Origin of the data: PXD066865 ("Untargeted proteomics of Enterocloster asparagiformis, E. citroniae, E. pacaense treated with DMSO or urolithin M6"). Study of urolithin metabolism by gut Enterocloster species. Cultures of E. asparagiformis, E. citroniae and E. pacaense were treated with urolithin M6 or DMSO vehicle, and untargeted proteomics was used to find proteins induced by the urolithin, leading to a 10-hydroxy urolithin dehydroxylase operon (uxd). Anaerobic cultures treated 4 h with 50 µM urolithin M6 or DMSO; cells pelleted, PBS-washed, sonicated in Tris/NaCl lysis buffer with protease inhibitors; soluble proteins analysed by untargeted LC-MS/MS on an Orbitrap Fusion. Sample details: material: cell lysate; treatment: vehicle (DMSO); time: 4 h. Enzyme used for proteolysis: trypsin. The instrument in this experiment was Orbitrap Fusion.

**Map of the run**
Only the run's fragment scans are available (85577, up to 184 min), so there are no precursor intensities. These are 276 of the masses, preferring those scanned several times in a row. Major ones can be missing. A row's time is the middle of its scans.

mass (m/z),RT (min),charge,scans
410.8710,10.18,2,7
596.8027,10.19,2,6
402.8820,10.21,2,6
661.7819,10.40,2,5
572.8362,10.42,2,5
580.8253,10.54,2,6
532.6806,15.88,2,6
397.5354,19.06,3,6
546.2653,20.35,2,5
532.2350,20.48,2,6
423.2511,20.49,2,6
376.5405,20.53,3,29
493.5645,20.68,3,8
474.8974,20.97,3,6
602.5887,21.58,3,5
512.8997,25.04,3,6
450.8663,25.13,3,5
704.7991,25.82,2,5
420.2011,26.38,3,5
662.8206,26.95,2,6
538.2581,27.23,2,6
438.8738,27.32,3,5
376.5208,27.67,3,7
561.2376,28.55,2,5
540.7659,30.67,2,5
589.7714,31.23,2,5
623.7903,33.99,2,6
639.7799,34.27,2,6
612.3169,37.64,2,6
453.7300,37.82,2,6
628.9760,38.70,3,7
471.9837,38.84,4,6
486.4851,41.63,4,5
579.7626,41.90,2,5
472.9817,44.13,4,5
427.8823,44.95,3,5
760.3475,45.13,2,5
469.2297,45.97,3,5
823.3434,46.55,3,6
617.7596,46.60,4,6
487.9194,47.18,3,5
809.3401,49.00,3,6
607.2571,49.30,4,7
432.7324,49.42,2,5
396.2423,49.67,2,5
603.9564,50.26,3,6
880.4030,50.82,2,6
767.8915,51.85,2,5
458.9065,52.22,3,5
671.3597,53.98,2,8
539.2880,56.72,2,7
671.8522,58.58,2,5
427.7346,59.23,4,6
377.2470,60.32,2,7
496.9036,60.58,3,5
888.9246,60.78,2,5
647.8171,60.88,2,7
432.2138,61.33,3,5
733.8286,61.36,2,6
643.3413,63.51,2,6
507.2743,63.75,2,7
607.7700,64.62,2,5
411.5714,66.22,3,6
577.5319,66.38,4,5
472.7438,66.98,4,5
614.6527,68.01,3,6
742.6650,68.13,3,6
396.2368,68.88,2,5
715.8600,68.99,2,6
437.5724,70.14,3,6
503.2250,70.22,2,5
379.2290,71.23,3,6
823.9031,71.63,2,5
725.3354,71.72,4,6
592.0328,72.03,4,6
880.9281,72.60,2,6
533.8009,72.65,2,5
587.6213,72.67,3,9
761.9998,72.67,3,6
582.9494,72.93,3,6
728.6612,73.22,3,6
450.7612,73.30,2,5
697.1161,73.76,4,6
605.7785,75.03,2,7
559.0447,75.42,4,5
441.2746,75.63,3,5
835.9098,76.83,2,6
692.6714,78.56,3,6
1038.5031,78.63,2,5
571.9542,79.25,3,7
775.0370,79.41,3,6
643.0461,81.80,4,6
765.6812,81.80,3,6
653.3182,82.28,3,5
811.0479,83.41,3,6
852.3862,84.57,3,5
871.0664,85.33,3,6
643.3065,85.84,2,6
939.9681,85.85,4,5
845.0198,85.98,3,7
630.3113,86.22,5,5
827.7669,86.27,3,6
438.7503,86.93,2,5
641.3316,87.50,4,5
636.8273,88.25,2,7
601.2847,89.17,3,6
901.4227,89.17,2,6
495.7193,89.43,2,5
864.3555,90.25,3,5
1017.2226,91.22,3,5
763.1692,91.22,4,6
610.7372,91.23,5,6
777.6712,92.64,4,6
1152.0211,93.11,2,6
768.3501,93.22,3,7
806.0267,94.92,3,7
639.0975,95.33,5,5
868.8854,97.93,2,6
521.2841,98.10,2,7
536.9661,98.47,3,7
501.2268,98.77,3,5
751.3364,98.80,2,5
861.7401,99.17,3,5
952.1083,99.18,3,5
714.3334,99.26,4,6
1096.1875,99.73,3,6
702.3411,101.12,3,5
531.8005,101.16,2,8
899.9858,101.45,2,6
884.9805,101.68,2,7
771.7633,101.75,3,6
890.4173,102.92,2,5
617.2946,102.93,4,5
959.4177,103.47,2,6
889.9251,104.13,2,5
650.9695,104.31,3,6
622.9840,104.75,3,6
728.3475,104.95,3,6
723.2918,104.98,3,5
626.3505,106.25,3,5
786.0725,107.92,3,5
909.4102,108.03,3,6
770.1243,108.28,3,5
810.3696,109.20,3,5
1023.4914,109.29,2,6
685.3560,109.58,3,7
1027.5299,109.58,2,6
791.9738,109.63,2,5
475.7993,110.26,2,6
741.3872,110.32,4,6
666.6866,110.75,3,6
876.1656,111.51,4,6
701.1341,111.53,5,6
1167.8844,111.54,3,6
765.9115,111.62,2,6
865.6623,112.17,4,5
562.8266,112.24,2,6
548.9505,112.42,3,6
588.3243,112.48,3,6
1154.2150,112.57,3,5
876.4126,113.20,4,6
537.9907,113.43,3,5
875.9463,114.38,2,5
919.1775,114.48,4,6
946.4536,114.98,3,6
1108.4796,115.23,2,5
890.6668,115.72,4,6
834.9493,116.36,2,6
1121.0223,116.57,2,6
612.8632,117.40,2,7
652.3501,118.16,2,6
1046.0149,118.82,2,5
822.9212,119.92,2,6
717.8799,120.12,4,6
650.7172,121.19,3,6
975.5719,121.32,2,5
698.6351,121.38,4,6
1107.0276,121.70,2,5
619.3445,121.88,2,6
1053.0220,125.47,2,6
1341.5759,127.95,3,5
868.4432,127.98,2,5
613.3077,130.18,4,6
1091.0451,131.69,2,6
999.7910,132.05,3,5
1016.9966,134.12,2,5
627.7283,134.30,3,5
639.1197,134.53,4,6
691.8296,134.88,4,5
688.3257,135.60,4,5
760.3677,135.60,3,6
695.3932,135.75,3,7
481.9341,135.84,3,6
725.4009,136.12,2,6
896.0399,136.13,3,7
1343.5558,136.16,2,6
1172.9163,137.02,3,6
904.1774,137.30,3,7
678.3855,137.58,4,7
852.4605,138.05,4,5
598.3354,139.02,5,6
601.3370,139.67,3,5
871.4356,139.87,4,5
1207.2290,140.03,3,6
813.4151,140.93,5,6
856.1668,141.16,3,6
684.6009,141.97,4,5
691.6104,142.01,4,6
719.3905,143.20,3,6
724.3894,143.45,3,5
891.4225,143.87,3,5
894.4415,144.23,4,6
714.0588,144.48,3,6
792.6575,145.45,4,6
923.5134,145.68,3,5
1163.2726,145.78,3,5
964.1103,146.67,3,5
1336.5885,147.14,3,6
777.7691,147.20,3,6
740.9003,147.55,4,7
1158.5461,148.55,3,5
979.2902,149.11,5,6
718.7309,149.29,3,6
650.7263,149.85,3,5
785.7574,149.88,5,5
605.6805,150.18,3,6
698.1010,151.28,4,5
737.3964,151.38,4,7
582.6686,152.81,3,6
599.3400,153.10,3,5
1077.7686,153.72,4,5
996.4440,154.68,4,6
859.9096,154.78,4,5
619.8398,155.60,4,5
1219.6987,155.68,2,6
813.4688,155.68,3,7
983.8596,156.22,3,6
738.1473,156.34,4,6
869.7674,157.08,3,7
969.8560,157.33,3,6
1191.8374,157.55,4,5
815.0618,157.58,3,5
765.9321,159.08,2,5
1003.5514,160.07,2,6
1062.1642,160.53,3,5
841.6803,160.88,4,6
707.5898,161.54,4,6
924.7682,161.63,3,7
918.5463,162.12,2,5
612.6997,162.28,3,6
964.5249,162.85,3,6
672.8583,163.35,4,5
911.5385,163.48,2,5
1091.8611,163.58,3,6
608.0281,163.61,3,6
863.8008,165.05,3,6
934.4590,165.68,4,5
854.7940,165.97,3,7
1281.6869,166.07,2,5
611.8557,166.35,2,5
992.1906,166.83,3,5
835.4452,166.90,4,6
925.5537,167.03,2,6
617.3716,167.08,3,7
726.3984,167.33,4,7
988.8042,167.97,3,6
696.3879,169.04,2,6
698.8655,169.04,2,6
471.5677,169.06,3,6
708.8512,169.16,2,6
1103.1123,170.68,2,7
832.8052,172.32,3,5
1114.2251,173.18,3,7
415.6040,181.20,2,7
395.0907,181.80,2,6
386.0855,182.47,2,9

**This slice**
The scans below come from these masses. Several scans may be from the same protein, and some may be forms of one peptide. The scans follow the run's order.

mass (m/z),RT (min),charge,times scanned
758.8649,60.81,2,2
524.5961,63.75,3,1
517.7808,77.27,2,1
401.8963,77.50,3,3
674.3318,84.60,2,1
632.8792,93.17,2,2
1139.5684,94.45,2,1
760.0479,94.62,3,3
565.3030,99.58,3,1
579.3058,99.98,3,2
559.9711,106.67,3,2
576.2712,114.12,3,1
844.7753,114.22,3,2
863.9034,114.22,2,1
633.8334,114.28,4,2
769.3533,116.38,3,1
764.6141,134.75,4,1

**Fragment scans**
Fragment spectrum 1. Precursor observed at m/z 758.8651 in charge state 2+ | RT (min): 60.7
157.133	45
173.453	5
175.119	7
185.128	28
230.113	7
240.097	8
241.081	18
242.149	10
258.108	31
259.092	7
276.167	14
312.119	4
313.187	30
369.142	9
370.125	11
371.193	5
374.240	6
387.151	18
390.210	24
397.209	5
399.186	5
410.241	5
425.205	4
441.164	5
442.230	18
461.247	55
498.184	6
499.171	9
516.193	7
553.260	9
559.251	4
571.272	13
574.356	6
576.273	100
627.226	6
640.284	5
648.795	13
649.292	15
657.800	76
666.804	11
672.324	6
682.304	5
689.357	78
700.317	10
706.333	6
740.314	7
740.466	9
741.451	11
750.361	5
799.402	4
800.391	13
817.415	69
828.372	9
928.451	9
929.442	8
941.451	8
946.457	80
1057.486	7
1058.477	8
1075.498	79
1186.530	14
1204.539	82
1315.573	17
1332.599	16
Annotated peaks: 175.119: y_1; 276.167: y_2; 390.210: y_3; 461.247: y_4; 576.273: y_5; 689.357: y_6; 817.415: y_7; 946.457: y_8; 1075.498: y_9; 1204.539: y_10; 1332.599: y_11; 666.804: y_11(2+); 185.128: b_2; 313.187: b_3; 442.230: b_4; 571.272: b_5; 700.317: b_6; 828.372: b_7; 941.451: b_8; 559.251: y_5-NH3; 672.324: y_6-NH3; 799.402: y_7-H2O; 800.391: y_7-NH3; 928.451: y_8-H2O; 1057.486: y_9-H2O; 1058.477: y_9-NH3; 1186.530: y_10-H2O; 1315.573: y_11-NH3; 657.800: y_11-H2O(2+); 425.205: b_4-NH3; 553.260: b_5-H2O; 682.304: b_6-H2O; 157.133: a_2; 230.113: internal-QE-CO; 240.097: internal-QE-H2O; 241.081: internal-EE-H2O; 242.149: internal-LQ; 258.108: internal-QE; 259.092: internal-EE; 369.142: internal-QEE-H2O; 371.193: internal-LQE; 387.151: internal-QEE; 516.193: internal-QEEE
Candidate sequences:
* ALQEEEQLDANTR (confidence 99%)
Source protein: Aminoglycoside phosphotransferase domain-containing protein (CLOSTASPAR_00705, C0CUL3, [Clostridium] asparagiforme)

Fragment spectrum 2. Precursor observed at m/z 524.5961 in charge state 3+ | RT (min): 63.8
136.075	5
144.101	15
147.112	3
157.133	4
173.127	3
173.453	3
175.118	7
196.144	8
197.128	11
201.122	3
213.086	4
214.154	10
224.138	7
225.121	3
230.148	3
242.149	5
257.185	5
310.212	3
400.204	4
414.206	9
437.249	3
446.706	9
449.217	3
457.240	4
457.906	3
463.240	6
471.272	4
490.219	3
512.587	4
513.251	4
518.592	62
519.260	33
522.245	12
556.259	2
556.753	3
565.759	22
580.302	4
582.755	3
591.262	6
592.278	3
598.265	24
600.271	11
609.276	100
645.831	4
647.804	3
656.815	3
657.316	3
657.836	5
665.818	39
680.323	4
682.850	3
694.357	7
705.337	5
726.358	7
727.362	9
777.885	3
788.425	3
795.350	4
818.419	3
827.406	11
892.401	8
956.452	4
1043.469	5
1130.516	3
Annotated peaks: 175.118: y_1; 437.249: y_3; 598.265: y_4; 726.358: y_5; 827.406: y_6; 414.206: y_6(2+); 956.452: y_7; 522.245: y_8(2+); 1130.516: y_9; 565.759: y_9(2+); 609.276: y_10(2+); 665.818: y_11(2+); 242.149: b_2; 556.753: y_9-H2O(2+); 600.271: y_10-H2O(2+); 656.815: y_11-H2O(2+); 224.138: b_2-H2O; 225.121: b_2-NH3; 727.362: b_7-H2O; 214.154: a_2; 518.592: precursor-H2O(3+); 173.127: internal-IS-CO; 201.122: internal-IS; 230.148: internal-TK; 136.075: imm Y; 657.316: y_11-H2O(2+) 13C
Candidate sequences:
* QLISSSETKC[+58.0055]VYR (confidence 90%)
Source protein: Aminoglycoside phosphotransferase domain-containing protein (CLOSTASPAR_00705, C0CUL3, [Clostridium] asparagiforme)

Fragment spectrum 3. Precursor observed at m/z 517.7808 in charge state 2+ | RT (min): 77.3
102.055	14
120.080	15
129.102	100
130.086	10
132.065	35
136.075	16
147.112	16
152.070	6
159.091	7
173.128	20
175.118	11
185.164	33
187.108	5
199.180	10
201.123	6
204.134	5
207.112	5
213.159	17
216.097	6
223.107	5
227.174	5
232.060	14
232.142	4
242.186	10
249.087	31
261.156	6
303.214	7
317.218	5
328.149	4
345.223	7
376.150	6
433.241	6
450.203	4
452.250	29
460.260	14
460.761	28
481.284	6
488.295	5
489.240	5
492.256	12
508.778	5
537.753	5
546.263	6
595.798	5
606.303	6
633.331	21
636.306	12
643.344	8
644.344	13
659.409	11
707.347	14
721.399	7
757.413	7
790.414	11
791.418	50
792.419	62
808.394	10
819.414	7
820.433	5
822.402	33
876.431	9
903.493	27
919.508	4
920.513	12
Annotated peaks: 147.112: y_1; 204.134: y_2; 450.203: y_4; 636.306: y_6; 822.402: y_8; 213.159: b_2; 129.102: y_1-H2O; 130.086: y_1-NH3; 187.108: y_2-NH3; 185.164: a_2; 508.778: precursor-H2O(2+)
Candidate sequences:
* VLSVSVMDGK (confidence 99%)
Source protein: Aminoglycoside phosphotransferase domain-containing protein (CLOSTASPAR_00705, C0CUL3, [Clostridium] asparagiforme)

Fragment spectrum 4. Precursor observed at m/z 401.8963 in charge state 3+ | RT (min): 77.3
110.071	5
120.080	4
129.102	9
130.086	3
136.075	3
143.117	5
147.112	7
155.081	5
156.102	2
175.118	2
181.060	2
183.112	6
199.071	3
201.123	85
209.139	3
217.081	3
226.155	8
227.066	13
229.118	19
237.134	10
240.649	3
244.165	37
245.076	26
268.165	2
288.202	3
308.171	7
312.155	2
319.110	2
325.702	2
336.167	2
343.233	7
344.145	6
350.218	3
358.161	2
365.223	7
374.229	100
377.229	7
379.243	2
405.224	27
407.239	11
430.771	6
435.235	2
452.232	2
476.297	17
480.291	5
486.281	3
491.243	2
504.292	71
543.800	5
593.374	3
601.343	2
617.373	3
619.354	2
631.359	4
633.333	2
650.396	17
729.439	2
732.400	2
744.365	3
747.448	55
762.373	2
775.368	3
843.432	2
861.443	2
Annotated peaks: 147.112: y_1; 244.165: y_2; 343.233: y_3; 480.291: y_4; 240.649: y_4(2+); 593.374: y_5; 650.396: y_6; 325.702: y_6(2+); 747.448: y_7; 374.229: y_7(2+); 430.771: y_8(2+); 229.118: b_2; 344.145: b_3; 861.443: b_8; 129.102: y_1-H2O; 130.086: y_1-NH3; 226.155: y_2-H2O; 543.800: y_10-H2O(2+); 843.432: b_8-H2O; 201.123: a_2; 155.081: internal-PG; 209.139: internal-HV-CO; 217.081: internal-ED-CO; 227.066: internal-ED-H2O; 237.134: internal-HV; 245.076: internal-ED; 268.165: internal-LPG; 308.171: internal-GLH; 350.218: internal-LHV; 358.161: internal-EDL; 405.224: internal-PGLH; 407.239: internal-GLHV; 504.292: internal-PGLHV; 601.343: internal-PGLHVP; 110.071: imm H
Candidate sequences:
* VEDLPGLHVPK (confidence 99%)
Source protein: Aminoglycoside phosphotransferase domain-containing protein (CLOSTASPAR_00705, C0CUL3, [Clostridium] asparagiforme)

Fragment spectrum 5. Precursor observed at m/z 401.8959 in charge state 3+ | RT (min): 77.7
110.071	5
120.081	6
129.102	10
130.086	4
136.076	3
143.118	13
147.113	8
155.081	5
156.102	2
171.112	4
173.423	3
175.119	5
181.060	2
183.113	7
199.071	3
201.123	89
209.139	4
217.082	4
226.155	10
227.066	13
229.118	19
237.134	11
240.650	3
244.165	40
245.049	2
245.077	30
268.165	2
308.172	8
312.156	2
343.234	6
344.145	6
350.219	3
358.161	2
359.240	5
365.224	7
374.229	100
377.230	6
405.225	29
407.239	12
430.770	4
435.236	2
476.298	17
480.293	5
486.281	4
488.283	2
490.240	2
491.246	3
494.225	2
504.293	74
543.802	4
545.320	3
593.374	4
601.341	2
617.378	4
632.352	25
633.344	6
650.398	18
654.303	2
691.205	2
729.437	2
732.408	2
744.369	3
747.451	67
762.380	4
The same precursor as scan 4 and at about the same time. The peaks in common include that scan's y_3, y_4, y_4(2+), y_5, y_6, y_7, y_7(2+) and y_8(2+).
Annotated peaks: 147.113: y_1; 244.165: y_2; 343.234: y_3; 480.293: y_4; 240.650: y_4(2+); 593.374: y_5; 650.398: y_6; 747.451: y_7; 374.229: y_7(2+); 430.770: y_8(2+); 488.283: y_9(2+); 229.118: b_2; 344.145: b_3; 129.102: y_1-H2O; 130.086: y_1-NH3; 226.155: y_2-H2O; 543.802: y_10-H2O(2+); 201.123: a_2; 143.118: internal-GL-CO; 155.081: internal-PG; 171.112: internal-GL; 209.139: internal-HV-CO; 217.082: internal-ED-CO; 227.066: internal-ED-H2O; 237.134: internal-HV; 245.077: internal-ED; 268.165: internal-LPG; 308.172: internal-GLH; 350.219: internal-LHV; 358.161: internal-EDL; 405.225: internal-PGLH; 407.239: internal-GLHV; 504.293: internal-PGLHV; 601.341: internal-PGLHVP; 110.071: imm H
Candidate sequences:
* VEDLPGLHVPK (confidence 99%)
Source protein: Aminoglycoside phosphotransferase domain-containing protein (CLOSTASPAR_00705, C0CUL3, [Clostridium] asparagiforme)

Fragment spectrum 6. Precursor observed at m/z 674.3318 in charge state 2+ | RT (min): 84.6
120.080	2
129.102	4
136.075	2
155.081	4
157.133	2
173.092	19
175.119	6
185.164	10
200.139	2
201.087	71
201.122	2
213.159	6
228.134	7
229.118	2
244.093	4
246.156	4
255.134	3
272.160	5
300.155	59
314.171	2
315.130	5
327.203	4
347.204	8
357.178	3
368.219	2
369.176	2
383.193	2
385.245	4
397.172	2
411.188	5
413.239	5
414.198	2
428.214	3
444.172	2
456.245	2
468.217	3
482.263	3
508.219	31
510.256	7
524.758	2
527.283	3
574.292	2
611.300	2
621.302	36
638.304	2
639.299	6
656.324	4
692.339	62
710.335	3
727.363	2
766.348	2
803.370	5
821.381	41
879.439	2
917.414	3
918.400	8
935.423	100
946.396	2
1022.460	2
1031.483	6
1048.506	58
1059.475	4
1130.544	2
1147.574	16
Annotated peaks: 175.119: y_1; 246.156: y_2; 347.204: y_3; 508.219: y_4; 621.302: y_5; 692.339: y_6; 821.381: y_7; 935.423: y_8; 468.217: y_8(2+); 1048.506: y_9; 524.758: y_9(2+); 1147.574: y_10; 574.292: y_10(2+); 201.087: b_2; 300.155: b_3; 413.239: b_4; 527.283: b_5; 656.324: b_6; 727.363: b_7; 803.370: y_7-H2O; 917.414: y_8-H2O; 918.400: y_8-NH3; 1031.483: y_9-NH3; 1130.544: y_10-NH3; 510.256: b_5-NH3; 639.299: b_6-NH3; 710.335: b_7-NH3; 173.092: a_2; 272.160: a_3; 385.245: a_4; 185.164: internal-VL-CO; 200.139: internal-LN-CO; 201.122: internal-EV-CO; 213.159: internal-VL; 228.134: internal-LN; 229.118: internal-EV; 244.093: internal-NE; 314.171: internal-EAL; 315.130: internal-NEA; 327.203: internal-VLN; 357.178: internal-LNE; 428.214: internal-LNEA; 456.245: internal-EVLN
Candidate sequences:
* AEVLNEALC[+58.0055]TAR (confidence 90%)
Source protein: Aminoglycoside phosphotransferase domain-containing protein (CLOSTASPAR_00705, C0CUL3, [Clostridium] asparagiforme)

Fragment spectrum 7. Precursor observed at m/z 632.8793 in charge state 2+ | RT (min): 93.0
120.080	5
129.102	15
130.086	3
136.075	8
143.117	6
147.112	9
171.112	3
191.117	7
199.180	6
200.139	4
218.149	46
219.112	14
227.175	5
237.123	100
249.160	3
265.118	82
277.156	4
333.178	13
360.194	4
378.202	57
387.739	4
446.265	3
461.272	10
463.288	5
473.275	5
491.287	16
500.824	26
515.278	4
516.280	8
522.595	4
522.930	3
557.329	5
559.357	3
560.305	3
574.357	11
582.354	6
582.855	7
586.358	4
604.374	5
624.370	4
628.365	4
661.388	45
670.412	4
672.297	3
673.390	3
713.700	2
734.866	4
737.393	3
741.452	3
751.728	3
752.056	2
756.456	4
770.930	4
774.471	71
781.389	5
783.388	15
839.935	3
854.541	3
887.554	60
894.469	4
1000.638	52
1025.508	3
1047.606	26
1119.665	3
Annotated peaks: 147.112: y_1; 218.149: y_2; 333.178: y_3; 461.272: y_4; 574.357: y_5; 661.388: y_6; 774.471: y_7; 387.739: y_7(2+); 887.554: y_8; 1000.638: y_9; 500.824: y_9(2+); 582.354: y_10(2+); 265.118: b_2; 378.202: b_3; 491.287: b_4; 604.374: b_5; 1047.606: b_9; 129.102: y_1-H2O; 130.086: y_1-NH3; 200.139: y_2-H2O; 557.329: y_5-NH3; 756.456: y_7-H2O; 360.194: b_3-H2O; 473.275: b_4-H2O; 586.358: b_5-H2O; 673.390: b_6-H2O; 237.123: a_2; 463.288: a_4; 624.370: precursor-NH3(2+); 199.180: internal-LL-CO; 227.175: internal-LL; 249.160: internal-YL-CO; 277.156: internal-YL; 136.075: imm Y; 582.855: y_10(2+) 13C
Candidate sequences:
* TYLLLSLKDAK (confidence 99%)
Source protein: Aminoglycoside phosphotransferase domain-containing protein (CLOSTASPAR_00705, C0CUL3, [Clostridium] asparagiforme)

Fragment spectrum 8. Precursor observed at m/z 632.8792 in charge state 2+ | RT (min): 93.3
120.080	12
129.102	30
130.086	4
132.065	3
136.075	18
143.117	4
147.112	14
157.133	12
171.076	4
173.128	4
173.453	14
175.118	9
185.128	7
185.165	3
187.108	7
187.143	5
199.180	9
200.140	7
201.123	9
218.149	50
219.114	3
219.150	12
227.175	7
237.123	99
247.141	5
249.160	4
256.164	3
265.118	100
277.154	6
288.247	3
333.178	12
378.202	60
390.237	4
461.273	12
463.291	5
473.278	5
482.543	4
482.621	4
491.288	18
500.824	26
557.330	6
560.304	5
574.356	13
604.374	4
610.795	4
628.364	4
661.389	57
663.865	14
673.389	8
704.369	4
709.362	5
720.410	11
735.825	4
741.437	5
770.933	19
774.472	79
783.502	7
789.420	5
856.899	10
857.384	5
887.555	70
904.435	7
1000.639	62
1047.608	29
The same precursor as scan 7 and at about the same time. Recurring here: that scan's y_3, y_4, y_5, y_6, y_7, y_8, y_9 and y_9(2+).
Annotated peaks: 147.112: y_1; 218.149: y_2; 333.178: y_3; 461.273: y_4; 574.356: y_5; 661.389: y_6; 774.472: y_7; 887.555: y_8; 1000.639: y_9; 500.824: y_9(2+); 265.118: b_2; 378.202: b_3; 491.288: b_4; 604.374: b_5; 1047.608: b_9; 129.102: y_1-H2O; 130.086: y_1-NH3; 200.140: y_2-H2O; 201.123: y_2-NH3; 557.330: y_5-NH3; 473.278: b_4-H2O; 673.389: b_6-H2O; 237.123: a_2; 463.291: a_4; 199.180: internal-LL-CO; 227.175: internal-LL; 249.160: internal-YL-CO; 277.154: internal-YL; 390.237: internal-YLL; 136.075: imm Y
Candidate sequences:
* TYLLLSLKDAK (confidence 99%)
Source protein: Aminoglycoside phosphotransferase domain-containing protein (CLOSTASPAR_00705, C0CUL3, [Clostridium] asparagiforme)

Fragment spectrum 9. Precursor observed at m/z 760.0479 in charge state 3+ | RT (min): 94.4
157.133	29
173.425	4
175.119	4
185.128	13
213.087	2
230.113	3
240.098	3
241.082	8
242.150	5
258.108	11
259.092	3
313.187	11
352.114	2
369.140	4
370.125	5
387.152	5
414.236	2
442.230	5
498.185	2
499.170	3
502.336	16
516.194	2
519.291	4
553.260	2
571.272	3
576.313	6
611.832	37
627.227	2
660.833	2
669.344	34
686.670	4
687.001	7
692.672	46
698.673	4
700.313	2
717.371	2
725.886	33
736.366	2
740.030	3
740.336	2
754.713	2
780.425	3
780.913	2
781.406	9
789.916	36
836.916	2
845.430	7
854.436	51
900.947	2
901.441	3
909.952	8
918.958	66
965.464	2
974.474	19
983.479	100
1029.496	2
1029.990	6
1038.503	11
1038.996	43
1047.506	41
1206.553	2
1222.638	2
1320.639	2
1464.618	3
Relative to scan 1, the neutral mass is about 761.41 Da heavier. The peaks in common include that scan's b_2, b_3, b_4, b_5, b_6 and y_1. Moved by the same mass, divided by the ion's charge: scan 1's y_11(2+) to 1047.506 (y_17(2+) here).
Annotated peaks: 175.119: y_1; 502.336: y_4; 780.425: y_6; 519.291: y_8(2+); 576.313: y_9(2+); 611.832: y_10(2+); 669.344: y_11(2+); 725.886: y_12(2+); 789.916: y_13(2+); 854.436: y_14(2+); 918.958: y_15(2+); 983.479: y_16(2+); 1047.506: y_17(2+); 698.673: y_17(3+); 736.366: y_18(3+); 185.128: b_2; 313.187: b_3; 442.230: b_4; 571.272: b_5; 700.313: b_6; 660.833: y_11-NH3(2+); 717.371: y_12-NH3(2+); 780.913: y_13-H2O(2+); 781.406: y_13-NH3(2+); 845.430: y_14-H2O(2+); 909.952: y_15-H2O(2+); 974.474: y_16-H2O(2+); 1038.503: y_17-H2O(2+); 1038.996: y_17-NH3(2+); 553.260: b_5-H2O; 157.133: a_2; 414.236: a_4; 230.113: internal-QE-CO; 240.098: internal-QE-H2O; 241.082: internal-EE-H2O; 242.150: internal-LQ; 258.108: internal-QE; 259.092: internal-EE; 369.140: internal-QEE-H2O; 387.152: internal-QEE; 516.194: internal-QEEE
Candidate sequences:
* ALQEEEQLDANTRYDLLTR (confidence 99%)
Source protein: Aminoglycoside phosphotransferase domain-containing protein (CLOSTASPAR_00705, C0CUL3, [Clostridium] asparagiforme)

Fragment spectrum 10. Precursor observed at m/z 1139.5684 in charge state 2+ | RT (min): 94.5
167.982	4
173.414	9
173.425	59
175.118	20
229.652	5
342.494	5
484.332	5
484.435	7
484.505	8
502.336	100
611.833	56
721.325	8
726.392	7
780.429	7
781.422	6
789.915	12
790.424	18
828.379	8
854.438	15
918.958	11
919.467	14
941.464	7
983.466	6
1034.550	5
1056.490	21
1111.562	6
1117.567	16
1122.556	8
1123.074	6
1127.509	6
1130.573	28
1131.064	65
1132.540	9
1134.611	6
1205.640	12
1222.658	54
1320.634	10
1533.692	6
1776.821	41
The same neutral mass as scan 9, in a different charge state and at about the same time. Shared peaks include scan 9's y_1, y_4, y_6, y_10(2+), y_13(2+), y_14(2+), y_15(2+) and y_16(2+).
Annotated peaks: 175.118: y_1; 502.336: y_4; 780.429: y_6; 1222.658: y_10; 611.833: y_10(2+); 789.915: y_13(2+); 854.438: y_14(2+); 918.958: y_15(2+); 983.466: y_16(2+); 828.379: b_7; 941.464: b_8; 1056.490: b_9; 1127.509: b_10; 1776.821: b_15; 484.332: y_4-H2O; 1134.611: y_9-NH3; 1205.640: y_10-NH3; 1320.634: y_11-NH3; 1130.573: precursor-H2O(2+); 1131.064: precursor-NH3(2+); 919.467: y_15(2+) 13C
Candidate sequences:
* ALQEEEQLDANTRYDLLTR (confidence 99%)
Source protein: Aminoglycoside phosphotransferase domain-containing protein (CLOSTASPAR_00705, C0CUL3, [Clostridium] asparagiforme)

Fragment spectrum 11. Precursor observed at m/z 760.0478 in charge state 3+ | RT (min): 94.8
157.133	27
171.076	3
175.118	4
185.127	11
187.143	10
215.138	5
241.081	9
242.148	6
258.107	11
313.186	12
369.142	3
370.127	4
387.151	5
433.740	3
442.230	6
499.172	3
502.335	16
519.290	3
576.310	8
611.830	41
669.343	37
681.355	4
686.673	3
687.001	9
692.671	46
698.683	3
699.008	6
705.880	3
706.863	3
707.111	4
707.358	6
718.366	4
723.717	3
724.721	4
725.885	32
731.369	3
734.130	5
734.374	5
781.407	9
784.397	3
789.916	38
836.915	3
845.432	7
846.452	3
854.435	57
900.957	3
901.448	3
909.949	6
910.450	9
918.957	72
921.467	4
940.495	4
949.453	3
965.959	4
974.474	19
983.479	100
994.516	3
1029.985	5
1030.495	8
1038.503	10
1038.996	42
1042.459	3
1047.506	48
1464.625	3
Same precursor as scan 9 and at about the same time. Recurring here: scan 9's y_10(2+), y_11(2+), y_12(2+), y_13(2+), y_14(2+), y_15(2+), y_16(2+) and y_17(2+).
Annotated peaks: 175.118: y_1; 502.335: y_4; 519.290: y_8(2+); 576.310: y_9(2+); 611.830: y_10(2+); 669.343: y_11(2+); 725.885: y_12(2+); 789.916: y_13(2+); 854.435: y_14(2+); 918.957: y_15(2+); 983.479: y_16(2+); 1047.506: y_17(2+); 185.127: b_2; 313.186: b_3; 442.230: b_4; 781.407: y_13-NH3(2+); 845.432: y_14-H2O(2+); 909.949: y_15-H2O(2+); 910.450: y_15-NH3(2+); 974.474: y_16-H2O(2+); 1038.503: y_17-H2O(2+); 1038.996: y_17-NH3(2+); 157.133: a_2; 187.143: internal-LT-CO; 215.138: internal-LT; 242.148: internal-LQ; 258.107: internal-QE; 369.142: internal-QEE-H2O; 387.151: internal-QEE
Candidate sequences:
* ALQEEEQLDANTRYDLLTR (confidence 99%)
Source protein: Aminoglycoside phosphotransferase domain-containing protein (CLOSTASPAR_00705, C0CUL3, [Clostridium] asparagiforme)

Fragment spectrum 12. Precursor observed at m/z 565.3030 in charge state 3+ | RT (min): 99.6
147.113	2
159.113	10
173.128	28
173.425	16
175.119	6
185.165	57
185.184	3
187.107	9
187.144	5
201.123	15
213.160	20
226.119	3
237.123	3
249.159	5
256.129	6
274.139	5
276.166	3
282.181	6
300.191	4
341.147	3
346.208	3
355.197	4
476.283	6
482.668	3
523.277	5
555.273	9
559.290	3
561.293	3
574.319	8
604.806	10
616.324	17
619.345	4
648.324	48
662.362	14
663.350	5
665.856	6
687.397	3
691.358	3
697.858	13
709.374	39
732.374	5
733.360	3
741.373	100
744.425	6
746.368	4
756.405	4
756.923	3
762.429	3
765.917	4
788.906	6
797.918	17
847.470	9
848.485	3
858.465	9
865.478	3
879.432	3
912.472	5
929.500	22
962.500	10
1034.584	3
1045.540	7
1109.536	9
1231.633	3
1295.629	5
Against scan 3, this peptide measures about 659.34 Da heavier. The peaks in common include that scan's b_2. Shifted by that mass: scan 3's y_4 to 1109.536 (y_9 here), y_6 to 1295.629 (y_11 here).
Annotated peaks: 175.119: y_1; 276.166: y_2; 476.283: y_4; 662.362: y_5; 847.470: y_7; 962.500: y_8; 1109.536: y_9; 555.273: y_9(2+); 604.806: y_10(2+); 1295.629: y_11; 648.324: y_11(2+); 697.858: y_12(2+); 741.373: y_13(2+); 797.918: y_14(2+); 213.160: b_2; 300.191: b_3; 1045.540: y_9-CH4SO; 523.277: y_9-CH4SO(2+); 1231.633: y_11-CH4SO; 616.324: y_11-CH4SO(2+); 665.856: y_12-CH4SO(2+); 709.374: y_13-CH4SO(2+); 732.374: y_13-H2O(2+); 765.917: y_14-CH4SO(2+); 788.906: y_14-H2O(2+); 282.181: b_3-H2O; 185.165: a_2; 159.113: internal-SV-CO; 173.128: internal-LS-CO; 187.107: internal-SV; 201.123: internal-LS; 256.129: internal-SVS-H2O; 274.139: internal-SVS
Candidate sequences:
* VLSVSVM(ox)DGKWSITR (confidence 99%)
Source protein: Aminoglycoside phosphotransferase domain-containing protein (CLOSTASPAR_00705, C0CUL3, [Clostridium] asparagiforme)

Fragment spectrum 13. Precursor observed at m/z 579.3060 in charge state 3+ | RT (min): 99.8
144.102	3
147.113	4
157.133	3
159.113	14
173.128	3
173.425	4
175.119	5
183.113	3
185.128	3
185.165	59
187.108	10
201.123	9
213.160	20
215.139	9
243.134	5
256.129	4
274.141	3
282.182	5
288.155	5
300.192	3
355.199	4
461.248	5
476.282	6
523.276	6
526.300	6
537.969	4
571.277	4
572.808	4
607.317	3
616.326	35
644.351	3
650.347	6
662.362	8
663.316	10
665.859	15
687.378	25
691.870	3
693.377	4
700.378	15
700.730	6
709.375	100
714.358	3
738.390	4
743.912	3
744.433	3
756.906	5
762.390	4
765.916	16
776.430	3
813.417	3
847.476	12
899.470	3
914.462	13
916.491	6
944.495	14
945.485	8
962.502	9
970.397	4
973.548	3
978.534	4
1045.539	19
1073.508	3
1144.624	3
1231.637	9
Annotated peaks: no assignments
Candidate sequences: no confident match

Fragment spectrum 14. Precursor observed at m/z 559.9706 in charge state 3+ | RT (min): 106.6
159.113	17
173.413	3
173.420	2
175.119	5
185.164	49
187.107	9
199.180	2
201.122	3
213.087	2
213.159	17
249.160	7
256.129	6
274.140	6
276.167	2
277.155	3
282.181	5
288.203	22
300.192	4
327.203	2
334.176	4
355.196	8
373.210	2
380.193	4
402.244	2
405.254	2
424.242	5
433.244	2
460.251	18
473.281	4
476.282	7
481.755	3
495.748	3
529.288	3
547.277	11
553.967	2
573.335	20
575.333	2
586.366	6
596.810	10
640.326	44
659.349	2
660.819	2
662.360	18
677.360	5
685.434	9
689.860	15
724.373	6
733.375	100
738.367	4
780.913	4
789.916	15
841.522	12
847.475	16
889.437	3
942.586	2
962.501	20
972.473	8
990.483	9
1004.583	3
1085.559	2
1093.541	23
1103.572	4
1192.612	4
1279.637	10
Relative to scan 12, the neutral mass is about 16.00 Da lighter. Recurring here: scan 12's b_2, b_3, y_1, y_2, y_4, y_5, y_7 and y_8. Shifted by that mass, divided by the ion's charge: scan 12's y_9 to 1093.541, y_9(2+) to 547.277, y_10(2+) to 596.810, y_11 to 1279.637, y_11(2+) to 640.326.
Annotated peaks: 175.119: y_1; 276.167: y_2; 476.282: y_4; 662.360: y_5; 847.475: y_7; 424.242: y_7(2+); 962.501: y_8; 481.755: y_8(2+); 1093.541: y_9; 547.277: y_9(2+); 1192.612: y_10; 596.810: y_10(2+); 1279.637: y_11; 640.326: y_11(2+); 689.860: y_12(2+); 733.375: y_13(2+); 789.916: y_14(2+); 213.159: b_2; 300.192: b_3; 724.373: y_13-H2O(2+); 780.913: y_14-H2O(2+); 282.181: b_3-H2O; 185.164: a_2; 553.967: precursor-H2O(3+); 159.113: internal-SV-CO; 187.107: internal-SV; 201.122: internal-LS; 256.129: internal-SVS-H2O; 274.140: internal-SVS; 373.210: internal-SVSV
Candidate sequences:
* VLSVSVMDGKWSITR (confidence 99%)
Source protein: Aminoglycoside phosphotransferase domain-containing protein (CLOSTASPAR_00705, C0CUL3, [Clostridium] asparagiforme)
Another precursor seems to contribute: LEHPISPDTLIGDLR, charge 3, m/z 559.30; its peaks: 288.203: y_2; 380.193: b_3; 460.251: y_4; 573.335: y_5; 677.360: b_6; 889.437: b_8; 990.483: b_9; 1103.572: b_10

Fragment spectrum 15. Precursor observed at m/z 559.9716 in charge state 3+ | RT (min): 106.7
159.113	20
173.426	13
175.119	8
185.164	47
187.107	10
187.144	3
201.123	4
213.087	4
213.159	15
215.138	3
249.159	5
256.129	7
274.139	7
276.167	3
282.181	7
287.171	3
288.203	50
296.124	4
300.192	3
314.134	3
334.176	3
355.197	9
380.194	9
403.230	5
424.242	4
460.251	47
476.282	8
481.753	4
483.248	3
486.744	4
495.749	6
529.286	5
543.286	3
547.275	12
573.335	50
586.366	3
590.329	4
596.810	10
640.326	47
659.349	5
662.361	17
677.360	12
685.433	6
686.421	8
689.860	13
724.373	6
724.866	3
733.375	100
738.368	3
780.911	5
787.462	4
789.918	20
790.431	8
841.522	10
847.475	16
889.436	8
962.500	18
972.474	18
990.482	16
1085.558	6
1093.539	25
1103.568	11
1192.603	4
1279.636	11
The same precursor as scan 14 and at about the same time. Recurring here: that scan's y_9(2+), y_10, y_10(2+), y_11, y_11(2+), y_12(2+), y_13(2+) and y_14(2+).
Annotated peaks: 175.119: y_1; 276.167: y_2; 476.282: y_4; 662.361: y_5; 847.475: y_7; 424.242: y_7(2+); 962.500: y_8; 481.753: y_8(2+); 1093.539: y_9; 547.275: y_9(2+); 1192.603: y_10; 596.810: y_10(2+); 1279.636: y_11; 640.326: y_11(2+); 689.860: y_12(2+); 733.375: y_13(2+); 789.918: y_14(2+); 213.159: b_2; 300.192: b_3; 724.373: y_13-H2O(2+); 724.866: y_13-NH3(2+); 780.911: y_14-H2O(2+); 282.181: b_3-H2O; 185.164: a_2; 159.113: internal-SV-CO; 187.107: internal-SV; 187.144: internal-IT-CO; 201.123: internal-LS; 215.138: internal-IT; 256.129: internal-SVS-H2O; 274.139: internal-SVS
Candidate sequences:
* VLSVSVMDGKWSITR (confidence 99%)
Source protein: Aminoglycoside phosphotransferase domain-containing protein (CLOSTASPAR_00705, C0CUL3, [Clostridium] asparagiforme)
Another precursor seems to contribute: LEHPISPDTLIGDLR, charge 3, m/z 559.30; its peaks: 288.203: y_2; 380.194: b_3; 403.230: y_3; 460.251: y_4; 573.335: y_5; 590.329: b_5; 677.360: b_6; 686.421: y_6; 787.462: y_7; 889.436: b_8; 990.482: b_9; 1103.568: b_10

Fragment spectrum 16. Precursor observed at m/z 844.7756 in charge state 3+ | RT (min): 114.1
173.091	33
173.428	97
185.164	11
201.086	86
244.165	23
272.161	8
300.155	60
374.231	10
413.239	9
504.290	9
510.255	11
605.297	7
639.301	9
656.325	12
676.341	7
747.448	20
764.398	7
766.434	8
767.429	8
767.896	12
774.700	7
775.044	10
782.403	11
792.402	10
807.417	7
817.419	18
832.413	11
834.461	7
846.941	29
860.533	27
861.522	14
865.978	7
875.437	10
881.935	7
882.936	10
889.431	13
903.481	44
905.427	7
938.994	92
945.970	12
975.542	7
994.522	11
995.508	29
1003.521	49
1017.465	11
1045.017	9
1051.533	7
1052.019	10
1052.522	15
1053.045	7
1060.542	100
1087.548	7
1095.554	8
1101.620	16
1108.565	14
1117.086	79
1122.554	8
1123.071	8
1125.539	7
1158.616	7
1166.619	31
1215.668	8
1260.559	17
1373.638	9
Compared with scan 6, the neutral mass is about 1184.66 Da heavier. The peaks in common include that scan's b_2, b_3, b_4 and b_6. Shifted by that mass, divided by the ion's charge: scan 6's y_8(2+) to 1060.542 (y_19(2+) here), y_9(2+) to 1117.086 (y_20(2+) here), y_10(2+) to 1166.619 (y_21(2+) here).
Annotated peaks: 244.165: y_2; 747.448: y_7; 374.231: y_7(2+); 860.533: y_8; 766.434: y_14(2+); 846.941: y_15(2+); 903.481: y_16(2+); 938.994: y_17(2+); 1003.521: y_18(2+); 1060.542: y_19(2+); 1117.086: y_20(2+); 1166.619: y_21(2+); 201.086: b_2; 300.155: b_3; 413.239: b_4; 656.325: b_6; 1095.554: b_20(2+); 994.522: y_18-H2O(2+); 1051.533: y_19-H2O(2+); 1052.019: y_19-NH3(2+); 1108.565: y_20-NH3(2+); 510.255: b_5-NH3; 639.301: b_6-NH3; 173.091: a_2; 272.161: a_3; 504.290: internal-PGLHV; 1052.522: y_19-NH3(2+) 13C
Candidate sequences:
* AEVLNEALC[+58.0055]TARVEDLPGLHVPK (confidence 90%)
Source protein: Aminoglycoside phosphotransferase domain-containing protein (CLOSTASPAR_00705, C0CUL3, [Clostridium] asparagiforme)

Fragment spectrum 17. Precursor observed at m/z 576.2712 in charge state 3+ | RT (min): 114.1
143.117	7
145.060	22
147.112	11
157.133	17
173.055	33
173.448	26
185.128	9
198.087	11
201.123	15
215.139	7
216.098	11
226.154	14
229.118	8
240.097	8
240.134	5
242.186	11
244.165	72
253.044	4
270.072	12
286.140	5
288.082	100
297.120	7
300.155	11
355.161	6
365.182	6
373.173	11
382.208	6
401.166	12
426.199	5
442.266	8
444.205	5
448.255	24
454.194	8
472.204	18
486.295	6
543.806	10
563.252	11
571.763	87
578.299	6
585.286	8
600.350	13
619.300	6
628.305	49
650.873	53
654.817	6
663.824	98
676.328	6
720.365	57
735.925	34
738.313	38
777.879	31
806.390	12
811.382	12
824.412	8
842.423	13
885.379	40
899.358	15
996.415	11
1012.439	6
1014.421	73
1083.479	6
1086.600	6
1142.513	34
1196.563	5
Annotated peaks: 147.112: y_1; 244.165: y_2; 448.255: y_4; 738.313: y_6; 885.379: y_7; 1014.421: y_8; 1142.513: y_9; 571.763: y_9(2+); 628.305: y_10(2+); 663.824: y_11(2+); 720.365: y_12(2+); 777.879: y_13(2+); 806.390: y_14(2+); 173.055: b_2; 288.082: b_3; 401.166: b_4; 472.204: b_5; 585.286: b_6; 842.423: b_8; 226.154: y_2-H2O; 996.415: y_8-H2O; 563.252: y_9-NH3(2+); 619.300: y_10-H2O(2+); 654.817: y_11-H2O(2+); 270.072: b_3-H2O; 454.194: b_5-H2O; 824.412: b_8-H2O; 145.060: a_2; 373.173: a_4; 444.205: a_5; 157.133: internal-LA-CO; 185.128: internal-LA; 201.123: internal-DL-CO; 229.118: internal-DL; 242.186: internal-IK; 286.140: internal-GDL; 300.155: internal-DLA; 442.266: internal-AIKE
Candidate sequences:
* DGDLAIKEFC[+58.0055]EGFPK (confidence 90%)
Source protein: Aminoglycoside phosphotransferase domain-containing protein (CLOSTASPAR_00705, C0CUL3, [Clostridium] asparagiforme)

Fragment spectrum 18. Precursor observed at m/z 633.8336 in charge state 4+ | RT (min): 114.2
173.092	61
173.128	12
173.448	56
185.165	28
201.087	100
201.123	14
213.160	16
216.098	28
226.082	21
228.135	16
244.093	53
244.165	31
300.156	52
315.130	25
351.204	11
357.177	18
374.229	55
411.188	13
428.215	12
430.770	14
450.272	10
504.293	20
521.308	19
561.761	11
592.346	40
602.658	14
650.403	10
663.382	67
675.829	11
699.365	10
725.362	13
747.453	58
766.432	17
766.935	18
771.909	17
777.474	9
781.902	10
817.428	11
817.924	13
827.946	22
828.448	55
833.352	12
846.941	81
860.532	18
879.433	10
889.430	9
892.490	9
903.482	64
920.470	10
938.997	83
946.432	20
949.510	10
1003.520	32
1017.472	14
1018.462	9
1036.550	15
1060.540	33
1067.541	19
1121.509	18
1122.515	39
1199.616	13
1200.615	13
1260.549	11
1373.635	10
The same neutral mass as scan 16, in a different charge state and at about the same time. Shared peaks include scan 16's y_7(2+), y_8, y_14(2+), y_15(2+), y_16(2+), y_17(2+), y_18(2+) and y_19(2+).
Annotated peaks: 244.165: y_2; 650.403: y_6; 747.453: y_7; 374.229: y_7(2+); 860.532: y_8; 430.770: y_8(2+); 766.432: y_14(2+); 846.941: y_15(2+); 903.482: y_16(2+); 602.658: y_16(3+); 938.997: y_17(2+); 1003.520: y_18(2+); 1060.540: y_19(2+); 201.087: b_2; 300.156: b_3; 173.092: a_2; 185.165: internal-VL-CO; 213.160: internal-VL; 216.098: internal-NE-CO; 226.082: internal-NE-H2O; 228.135: internal-LN; 244.093: internal-NE; 315.130: internal-NEA; 357.177: internal-LNE; 428.215: internal-LNEA; 504.293: internal-PGLHV; 766.935: y_14(2+) 13C
Candidate sequences:
* AEVLNEALC[+58.0055]TARVEDLPGLHVPK (confidence 90%)
Source protein: Aminoglycoside phosphotransferase domain-containing protein (CLOSTASPAR_00705, C0CUL3, [Clostridium] asparagiforme)

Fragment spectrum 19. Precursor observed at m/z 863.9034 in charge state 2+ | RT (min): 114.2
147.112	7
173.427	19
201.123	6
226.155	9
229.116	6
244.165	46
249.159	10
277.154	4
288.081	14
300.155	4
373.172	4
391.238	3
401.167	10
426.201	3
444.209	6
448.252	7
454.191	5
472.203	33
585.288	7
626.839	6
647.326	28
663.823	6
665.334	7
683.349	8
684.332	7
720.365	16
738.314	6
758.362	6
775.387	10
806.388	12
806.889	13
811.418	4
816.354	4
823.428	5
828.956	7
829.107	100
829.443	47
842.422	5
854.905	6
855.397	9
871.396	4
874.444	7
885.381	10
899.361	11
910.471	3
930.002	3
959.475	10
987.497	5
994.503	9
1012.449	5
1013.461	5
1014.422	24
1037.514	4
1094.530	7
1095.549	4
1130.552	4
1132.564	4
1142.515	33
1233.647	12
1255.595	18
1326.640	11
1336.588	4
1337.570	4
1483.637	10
Same neutral mass as scan 17, in a different charge state and at about the same time. The peaks in common include that scan's y_4, y_6, y_7, y_8, y_9, y_11(2+), y_12(2+) and y_14(2+).
Annotated peaks: 147.112: y_1; 244.165: y_2; 391.238: y_3; 448.252: y_4; 738.314: y_6; 885.381: y_7; 1014.422: y_8; 1142.515: y_9; 1255.595: y_10; 1326.640: y_11; 663.823: y_11(2+); 720.365: y_12(2+); 806.388: y_14(2+); 288.081: b_3; 401.167: b_4; 472.203: b_5; 585.288: b_6; 842.422: b_8; 1483.637: b_13; 226.155: y_2-H2O; 454.191: b_5-H2O; 373.172: a_4; 444.209: a_5; 854.905: precursor-H2O(2+); 855.397: precursor-NH3(2+); 201.123: internal-DL-CO; 229.116: internal-DL; 300.155: internal-DLA; 806.889: y_14(2+) 13C
Candidate sequences:
* DGDLAIKEFC[+58.0055]EGFPK (confidence 90%)
Source protein: Aminoglycoside phosphotransferase domain-containing protein (CLOSTASPAR_00705, C0CUL3, [Clostridium] asparagiforme)

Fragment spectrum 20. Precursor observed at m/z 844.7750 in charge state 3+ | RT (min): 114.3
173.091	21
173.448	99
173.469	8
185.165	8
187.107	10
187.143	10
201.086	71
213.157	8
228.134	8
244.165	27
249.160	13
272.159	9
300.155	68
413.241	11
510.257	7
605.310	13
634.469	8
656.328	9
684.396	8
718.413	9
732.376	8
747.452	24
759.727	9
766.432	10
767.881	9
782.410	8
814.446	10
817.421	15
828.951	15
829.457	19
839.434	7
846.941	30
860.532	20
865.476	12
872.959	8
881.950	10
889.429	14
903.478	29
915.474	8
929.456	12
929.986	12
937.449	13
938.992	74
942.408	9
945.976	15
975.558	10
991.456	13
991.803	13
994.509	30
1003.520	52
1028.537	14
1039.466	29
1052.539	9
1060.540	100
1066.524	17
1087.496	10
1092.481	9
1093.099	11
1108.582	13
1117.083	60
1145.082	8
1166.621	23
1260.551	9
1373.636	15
The same precursor as scan 16 and at about the same time. Shared peaks include that scan's y_14(2+), y_15(2+), y_16(2+), y_17(2+), y_18(2+), y_19(2+), y_20(2+) and y_21(2+).
Annotated peaks: 244.165: y_2; 747.452: y_7; 860.532: y_8; 975.558: y_9; 766.432: y_14(2+); 846.941: y_15(2+); 903.478: y_16(2+); 938.992: y_17(2+); 1003.520: y_18(2+); 1060.540: y_19(2+); 1117.083: y_20(2+); 1166.621: y_21(2+); 201.086: b_2; 300.155: b_3; 413.241: b_4; 656.328: b_6; 1145.082: b_21(2+); 929.986: y_17-H2O(2+); 994.509: y_18-H2O(2+); 510.257: b_5-NH3; 173.091: a_2; 272.159: a_3; 185.165: internal-VL-CO; 213.157: internal-VL; 228.134: internal-LN
Candidate sequences:
* AEVLNEALC[+58.0055]TARVEDLPGLHVPK (confidence 90%)
Source protein: Aminoglycoside phosphotransferase domain-containing protein (CLOSTASPAR_00705, C0CUL3, [Clostridium] asparagiforme)

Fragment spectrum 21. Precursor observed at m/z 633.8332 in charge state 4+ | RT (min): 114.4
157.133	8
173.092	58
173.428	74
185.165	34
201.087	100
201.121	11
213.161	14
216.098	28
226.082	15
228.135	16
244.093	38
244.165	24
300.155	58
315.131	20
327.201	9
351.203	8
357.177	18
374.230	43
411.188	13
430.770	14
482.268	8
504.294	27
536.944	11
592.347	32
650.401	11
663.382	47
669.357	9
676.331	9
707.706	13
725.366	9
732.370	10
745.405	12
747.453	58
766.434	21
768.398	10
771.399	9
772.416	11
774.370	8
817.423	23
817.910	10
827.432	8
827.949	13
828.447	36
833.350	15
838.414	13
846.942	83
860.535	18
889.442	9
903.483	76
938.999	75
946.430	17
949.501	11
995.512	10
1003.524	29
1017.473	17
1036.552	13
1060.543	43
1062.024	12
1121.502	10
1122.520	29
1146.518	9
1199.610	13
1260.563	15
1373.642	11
Same neutral mass as scan 20, in a different charge state and at about the same time. Shared peaks include that scan's y_7, y_8, y_14(2+), y_15(2+), y_16(2+), y_17(2+), y_18(2+) and y_19(2+).
Annotated peaks: 244.165: y_2; 650.401: y_6; 747.453: y_7; 374.230: y_7(2+); 860.535: y_8; 430.770: y_8(2+); 766.434: y_14(2+); 846.942: y_15(2+); 903.483: y_16(2+); 938.999: y_17(2+); 1003.524: y_18(2+); 669.357: y_18(3+); 1060.543: y_19(2+); 201.087: b_2; 300.155: b_3; 173.092: a_2; 185.165: internal-VL-CO; 213.161: internal-VL; 216.098: internal-NE-CO; 226.082: internal-NE-H2O; 228.135: internal-LN; 244.093: internal-NE; 315.131: internal-NEA; 327.201: internal-VLN; 357.177: internal-LNE; 504.294: internal-PGLHV
Candidate sequences:
* AEVLNEALC[+58.0055]TARVEDLPGLHVPK (confidence 90%)
Source protein: Aminoglycoside phosphotransferase domain-containing protein (CLOSTASPAR_00705, C0CUL3, [Clostridium] asparagiforme)

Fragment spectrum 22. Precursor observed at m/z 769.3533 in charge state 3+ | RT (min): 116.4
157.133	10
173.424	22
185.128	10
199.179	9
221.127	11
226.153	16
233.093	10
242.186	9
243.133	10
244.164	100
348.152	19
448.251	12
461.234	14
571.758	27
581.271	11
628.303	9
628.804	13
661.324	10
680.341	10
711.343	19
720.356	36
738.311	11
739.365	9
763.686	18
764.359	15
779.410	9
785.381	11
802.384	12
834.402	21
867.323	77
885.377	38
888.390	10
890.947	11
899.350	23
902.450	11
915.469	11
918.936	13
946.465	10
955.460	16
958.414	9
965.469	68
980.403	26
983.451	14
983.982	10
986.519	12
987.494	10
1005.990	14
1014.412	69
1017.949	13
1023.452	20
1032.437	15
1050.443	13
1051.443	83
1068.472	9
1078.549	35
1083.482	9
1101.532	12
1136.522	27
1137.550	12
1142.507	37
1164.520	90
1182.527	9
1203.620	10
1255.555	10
Relative to scan 19, this peptide measures about 579.25 Da heavier. Shared peaks include scan 19's y_2, y_4, y_6, y_7, y_8, y_9 and y_12(2+). Moved by the same mass: that scan's b_3 to 867.323 (b_7 here), b_4 to 980.403 (b_8 here), b_5 to 1051.443 (b_9 here), b_6 to 1164.520 (b_10 here).
Annotated peaks: 244.164: y_2; 448.251: y_4; 738.311: y_6; 885.377: y_7; 1014.412: y_8; 1142.507: y_9; 571.758: y_9(2+); 628.303: y_10(2+); 720.356: y_12(2+); 867.323: b_7; 980.403: b_8; 1051.443: b_9; 1164.520: b_10; 711.343: b_12(2+); 958.414: b_16(2+); 226.153: y_2-H2O; 233.093: a_2; 1023.452: a_9; 763.686: precursor-NH3(3+); 157.133: internal-LA-CO; 185.128: internal-LA; 242.186: internal-IK
Candidate sequences:
* C[+58.0055]VYRDGDLAIKEFC[+58.0055]EGFPK (confidence 90%)
Source protein: Aminoglycoside phosphotransferase domain-containing protein (CLOSTASPAR_00705, C0CUL3, [Clostridium] asparagiforme)

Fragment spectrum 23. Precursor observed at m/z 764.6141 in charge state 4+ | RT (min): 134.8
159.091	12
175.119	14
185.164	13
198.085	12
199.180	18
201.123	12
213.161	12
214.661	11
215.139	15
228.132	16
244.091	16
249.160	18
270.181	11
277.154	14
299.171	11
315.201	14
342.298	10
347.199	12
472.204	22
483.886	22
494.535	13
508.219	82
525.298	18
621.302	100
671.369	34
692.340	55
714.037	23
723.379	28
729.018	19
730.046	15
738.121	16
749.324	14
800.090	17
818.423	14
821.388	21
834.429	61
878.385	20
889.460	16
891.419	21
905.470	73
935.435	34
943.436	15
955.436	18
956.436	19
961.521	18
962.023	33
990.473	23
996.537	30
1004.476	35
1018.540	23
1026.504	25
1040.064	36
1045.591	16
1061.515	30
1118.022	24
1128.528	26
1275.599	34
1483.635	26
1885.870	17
Relative to scan 6, this peptide measures about 1707.78 Da heavier. Recurring here: scan 6's y_1, y_3, y_4, y_5, y_6, y_7 and y_8.
Annotated peaks: 175.119: y_1; 347.199: y_3; 508.219: y_4; 621.302: y_5; 692.340: y_6; 821.388: y_7; 935.435: y_8; 472.204: b_5; 1483.635: b_13; 1004.476: b_18(2+); 1118.022: b_20(2+)
Candidate sequences:
* DGDLAIKEFC[+58.0055]EGFPKAEVLNEALC[+58.0055]TAR (confidence 90%)
Source protein: Aminoglycoside phosphotransferase domain-containing protein (CLOSTASPAR_00705, C0CUL3, [Clostridium] asparagiforme)

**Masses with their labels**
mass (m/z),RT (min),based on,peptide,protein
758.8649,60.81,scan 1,ALQEEEQLDANTR,Aminoglycoside phosphotransferase domain-containing protein (C0CUL3)
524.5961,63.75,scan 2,QLISSSETKC[+58.0055]VYR,Aminoglycoside phosphotransferase domain-containing protein (C0CUL3)
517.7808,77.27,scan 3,VLSVSVMDGK,Aminoglycoside phosphotransferase domain-containing protein (C0CUL3)
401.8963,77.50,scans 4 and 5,VEDLPGLHVPK,Aminoglycoside phosphotransferase domain-containing protein (C0CUL3)
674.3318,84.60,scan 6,AEVLNEALC[+58.0055]TAR,Aminoglycoside phosphotransferase domain-containing protein (C0CUL3)
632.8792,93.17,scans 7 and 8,TYLLLSLKDAK,Aminoglycoside phosphotransferase domain-containing protein (C0CUL3)
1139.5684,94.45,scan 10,ALQEEEQLDANTRYDLLTR,Aminoglycoside phosphotransferase domain-containing protein (C0CUL3)
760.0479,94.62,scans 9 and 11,ALQEEEQLDANTRYDLLTR,Aminoglycoside phosphotransferase domain-containing protein (C0CUL3)
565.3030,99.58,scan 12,VLSVSVM(ox)DGKWSITR,Aminoglycoside phosphotransferase domain-containing protein (C0CUL3)
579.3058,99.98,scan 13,unknown,-
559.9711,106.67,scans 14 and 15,VLSVSVMDGKWSITR,Aminoglycoside phosphotransferase domain-containing protein (C0CUL3)
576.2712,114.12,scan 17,DGDLAIKEFC[+58.0055]EGFPK,Aminoglycoside phosphotransferase domain-containing protein (C0CUL3)
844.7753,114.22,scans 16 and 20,AEVLNEALC[+58.0055]TARVEDLPGLHVPK,Aminoglycoside phosphotransferase domain-containing protein (C0CUL3)
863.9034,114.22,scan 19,DGDLAIKEFC[+58.0055]EGFPK,Aminoglycoside phosphotransferase domain-containing protein (C0CUL3)
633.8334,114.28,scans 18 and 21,AEVLNEALC[+58.0055]TARVEDLPGLHVPK,Aminoglycoside phosphotransferase domain-containing protein (C0CUL3)
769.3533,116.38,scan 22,C[+58.0055]VYRDGDLAIKEFC[+58.0055]EGFPK,Aminoglycoside phosphotransferase domain-containing protein (C0CUL3)
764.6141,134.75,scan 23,DGDLAIKEFC[+58.0055]EGFPKAEVLNEALC[+58.0055]TAR,Aminoglycoside phosphotransferase domain-containing protein (C0CUL3)

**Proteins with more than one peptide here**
- Scans 1, 2, 3, 4, 5, 6, 7, 8, 9, 10, 11, 12, 14, 15, 16, 17, 18, 19, 20, 21, 22 and 23: 12 peptides of Aminoglycoside phosphotransferase domain-containing protein (CLOSTASPAR_00705, C0CUL3, [Clostridium] asparagiforme). These scans cover residues 4-69, 120-138 and 186-196 of its 249 residues.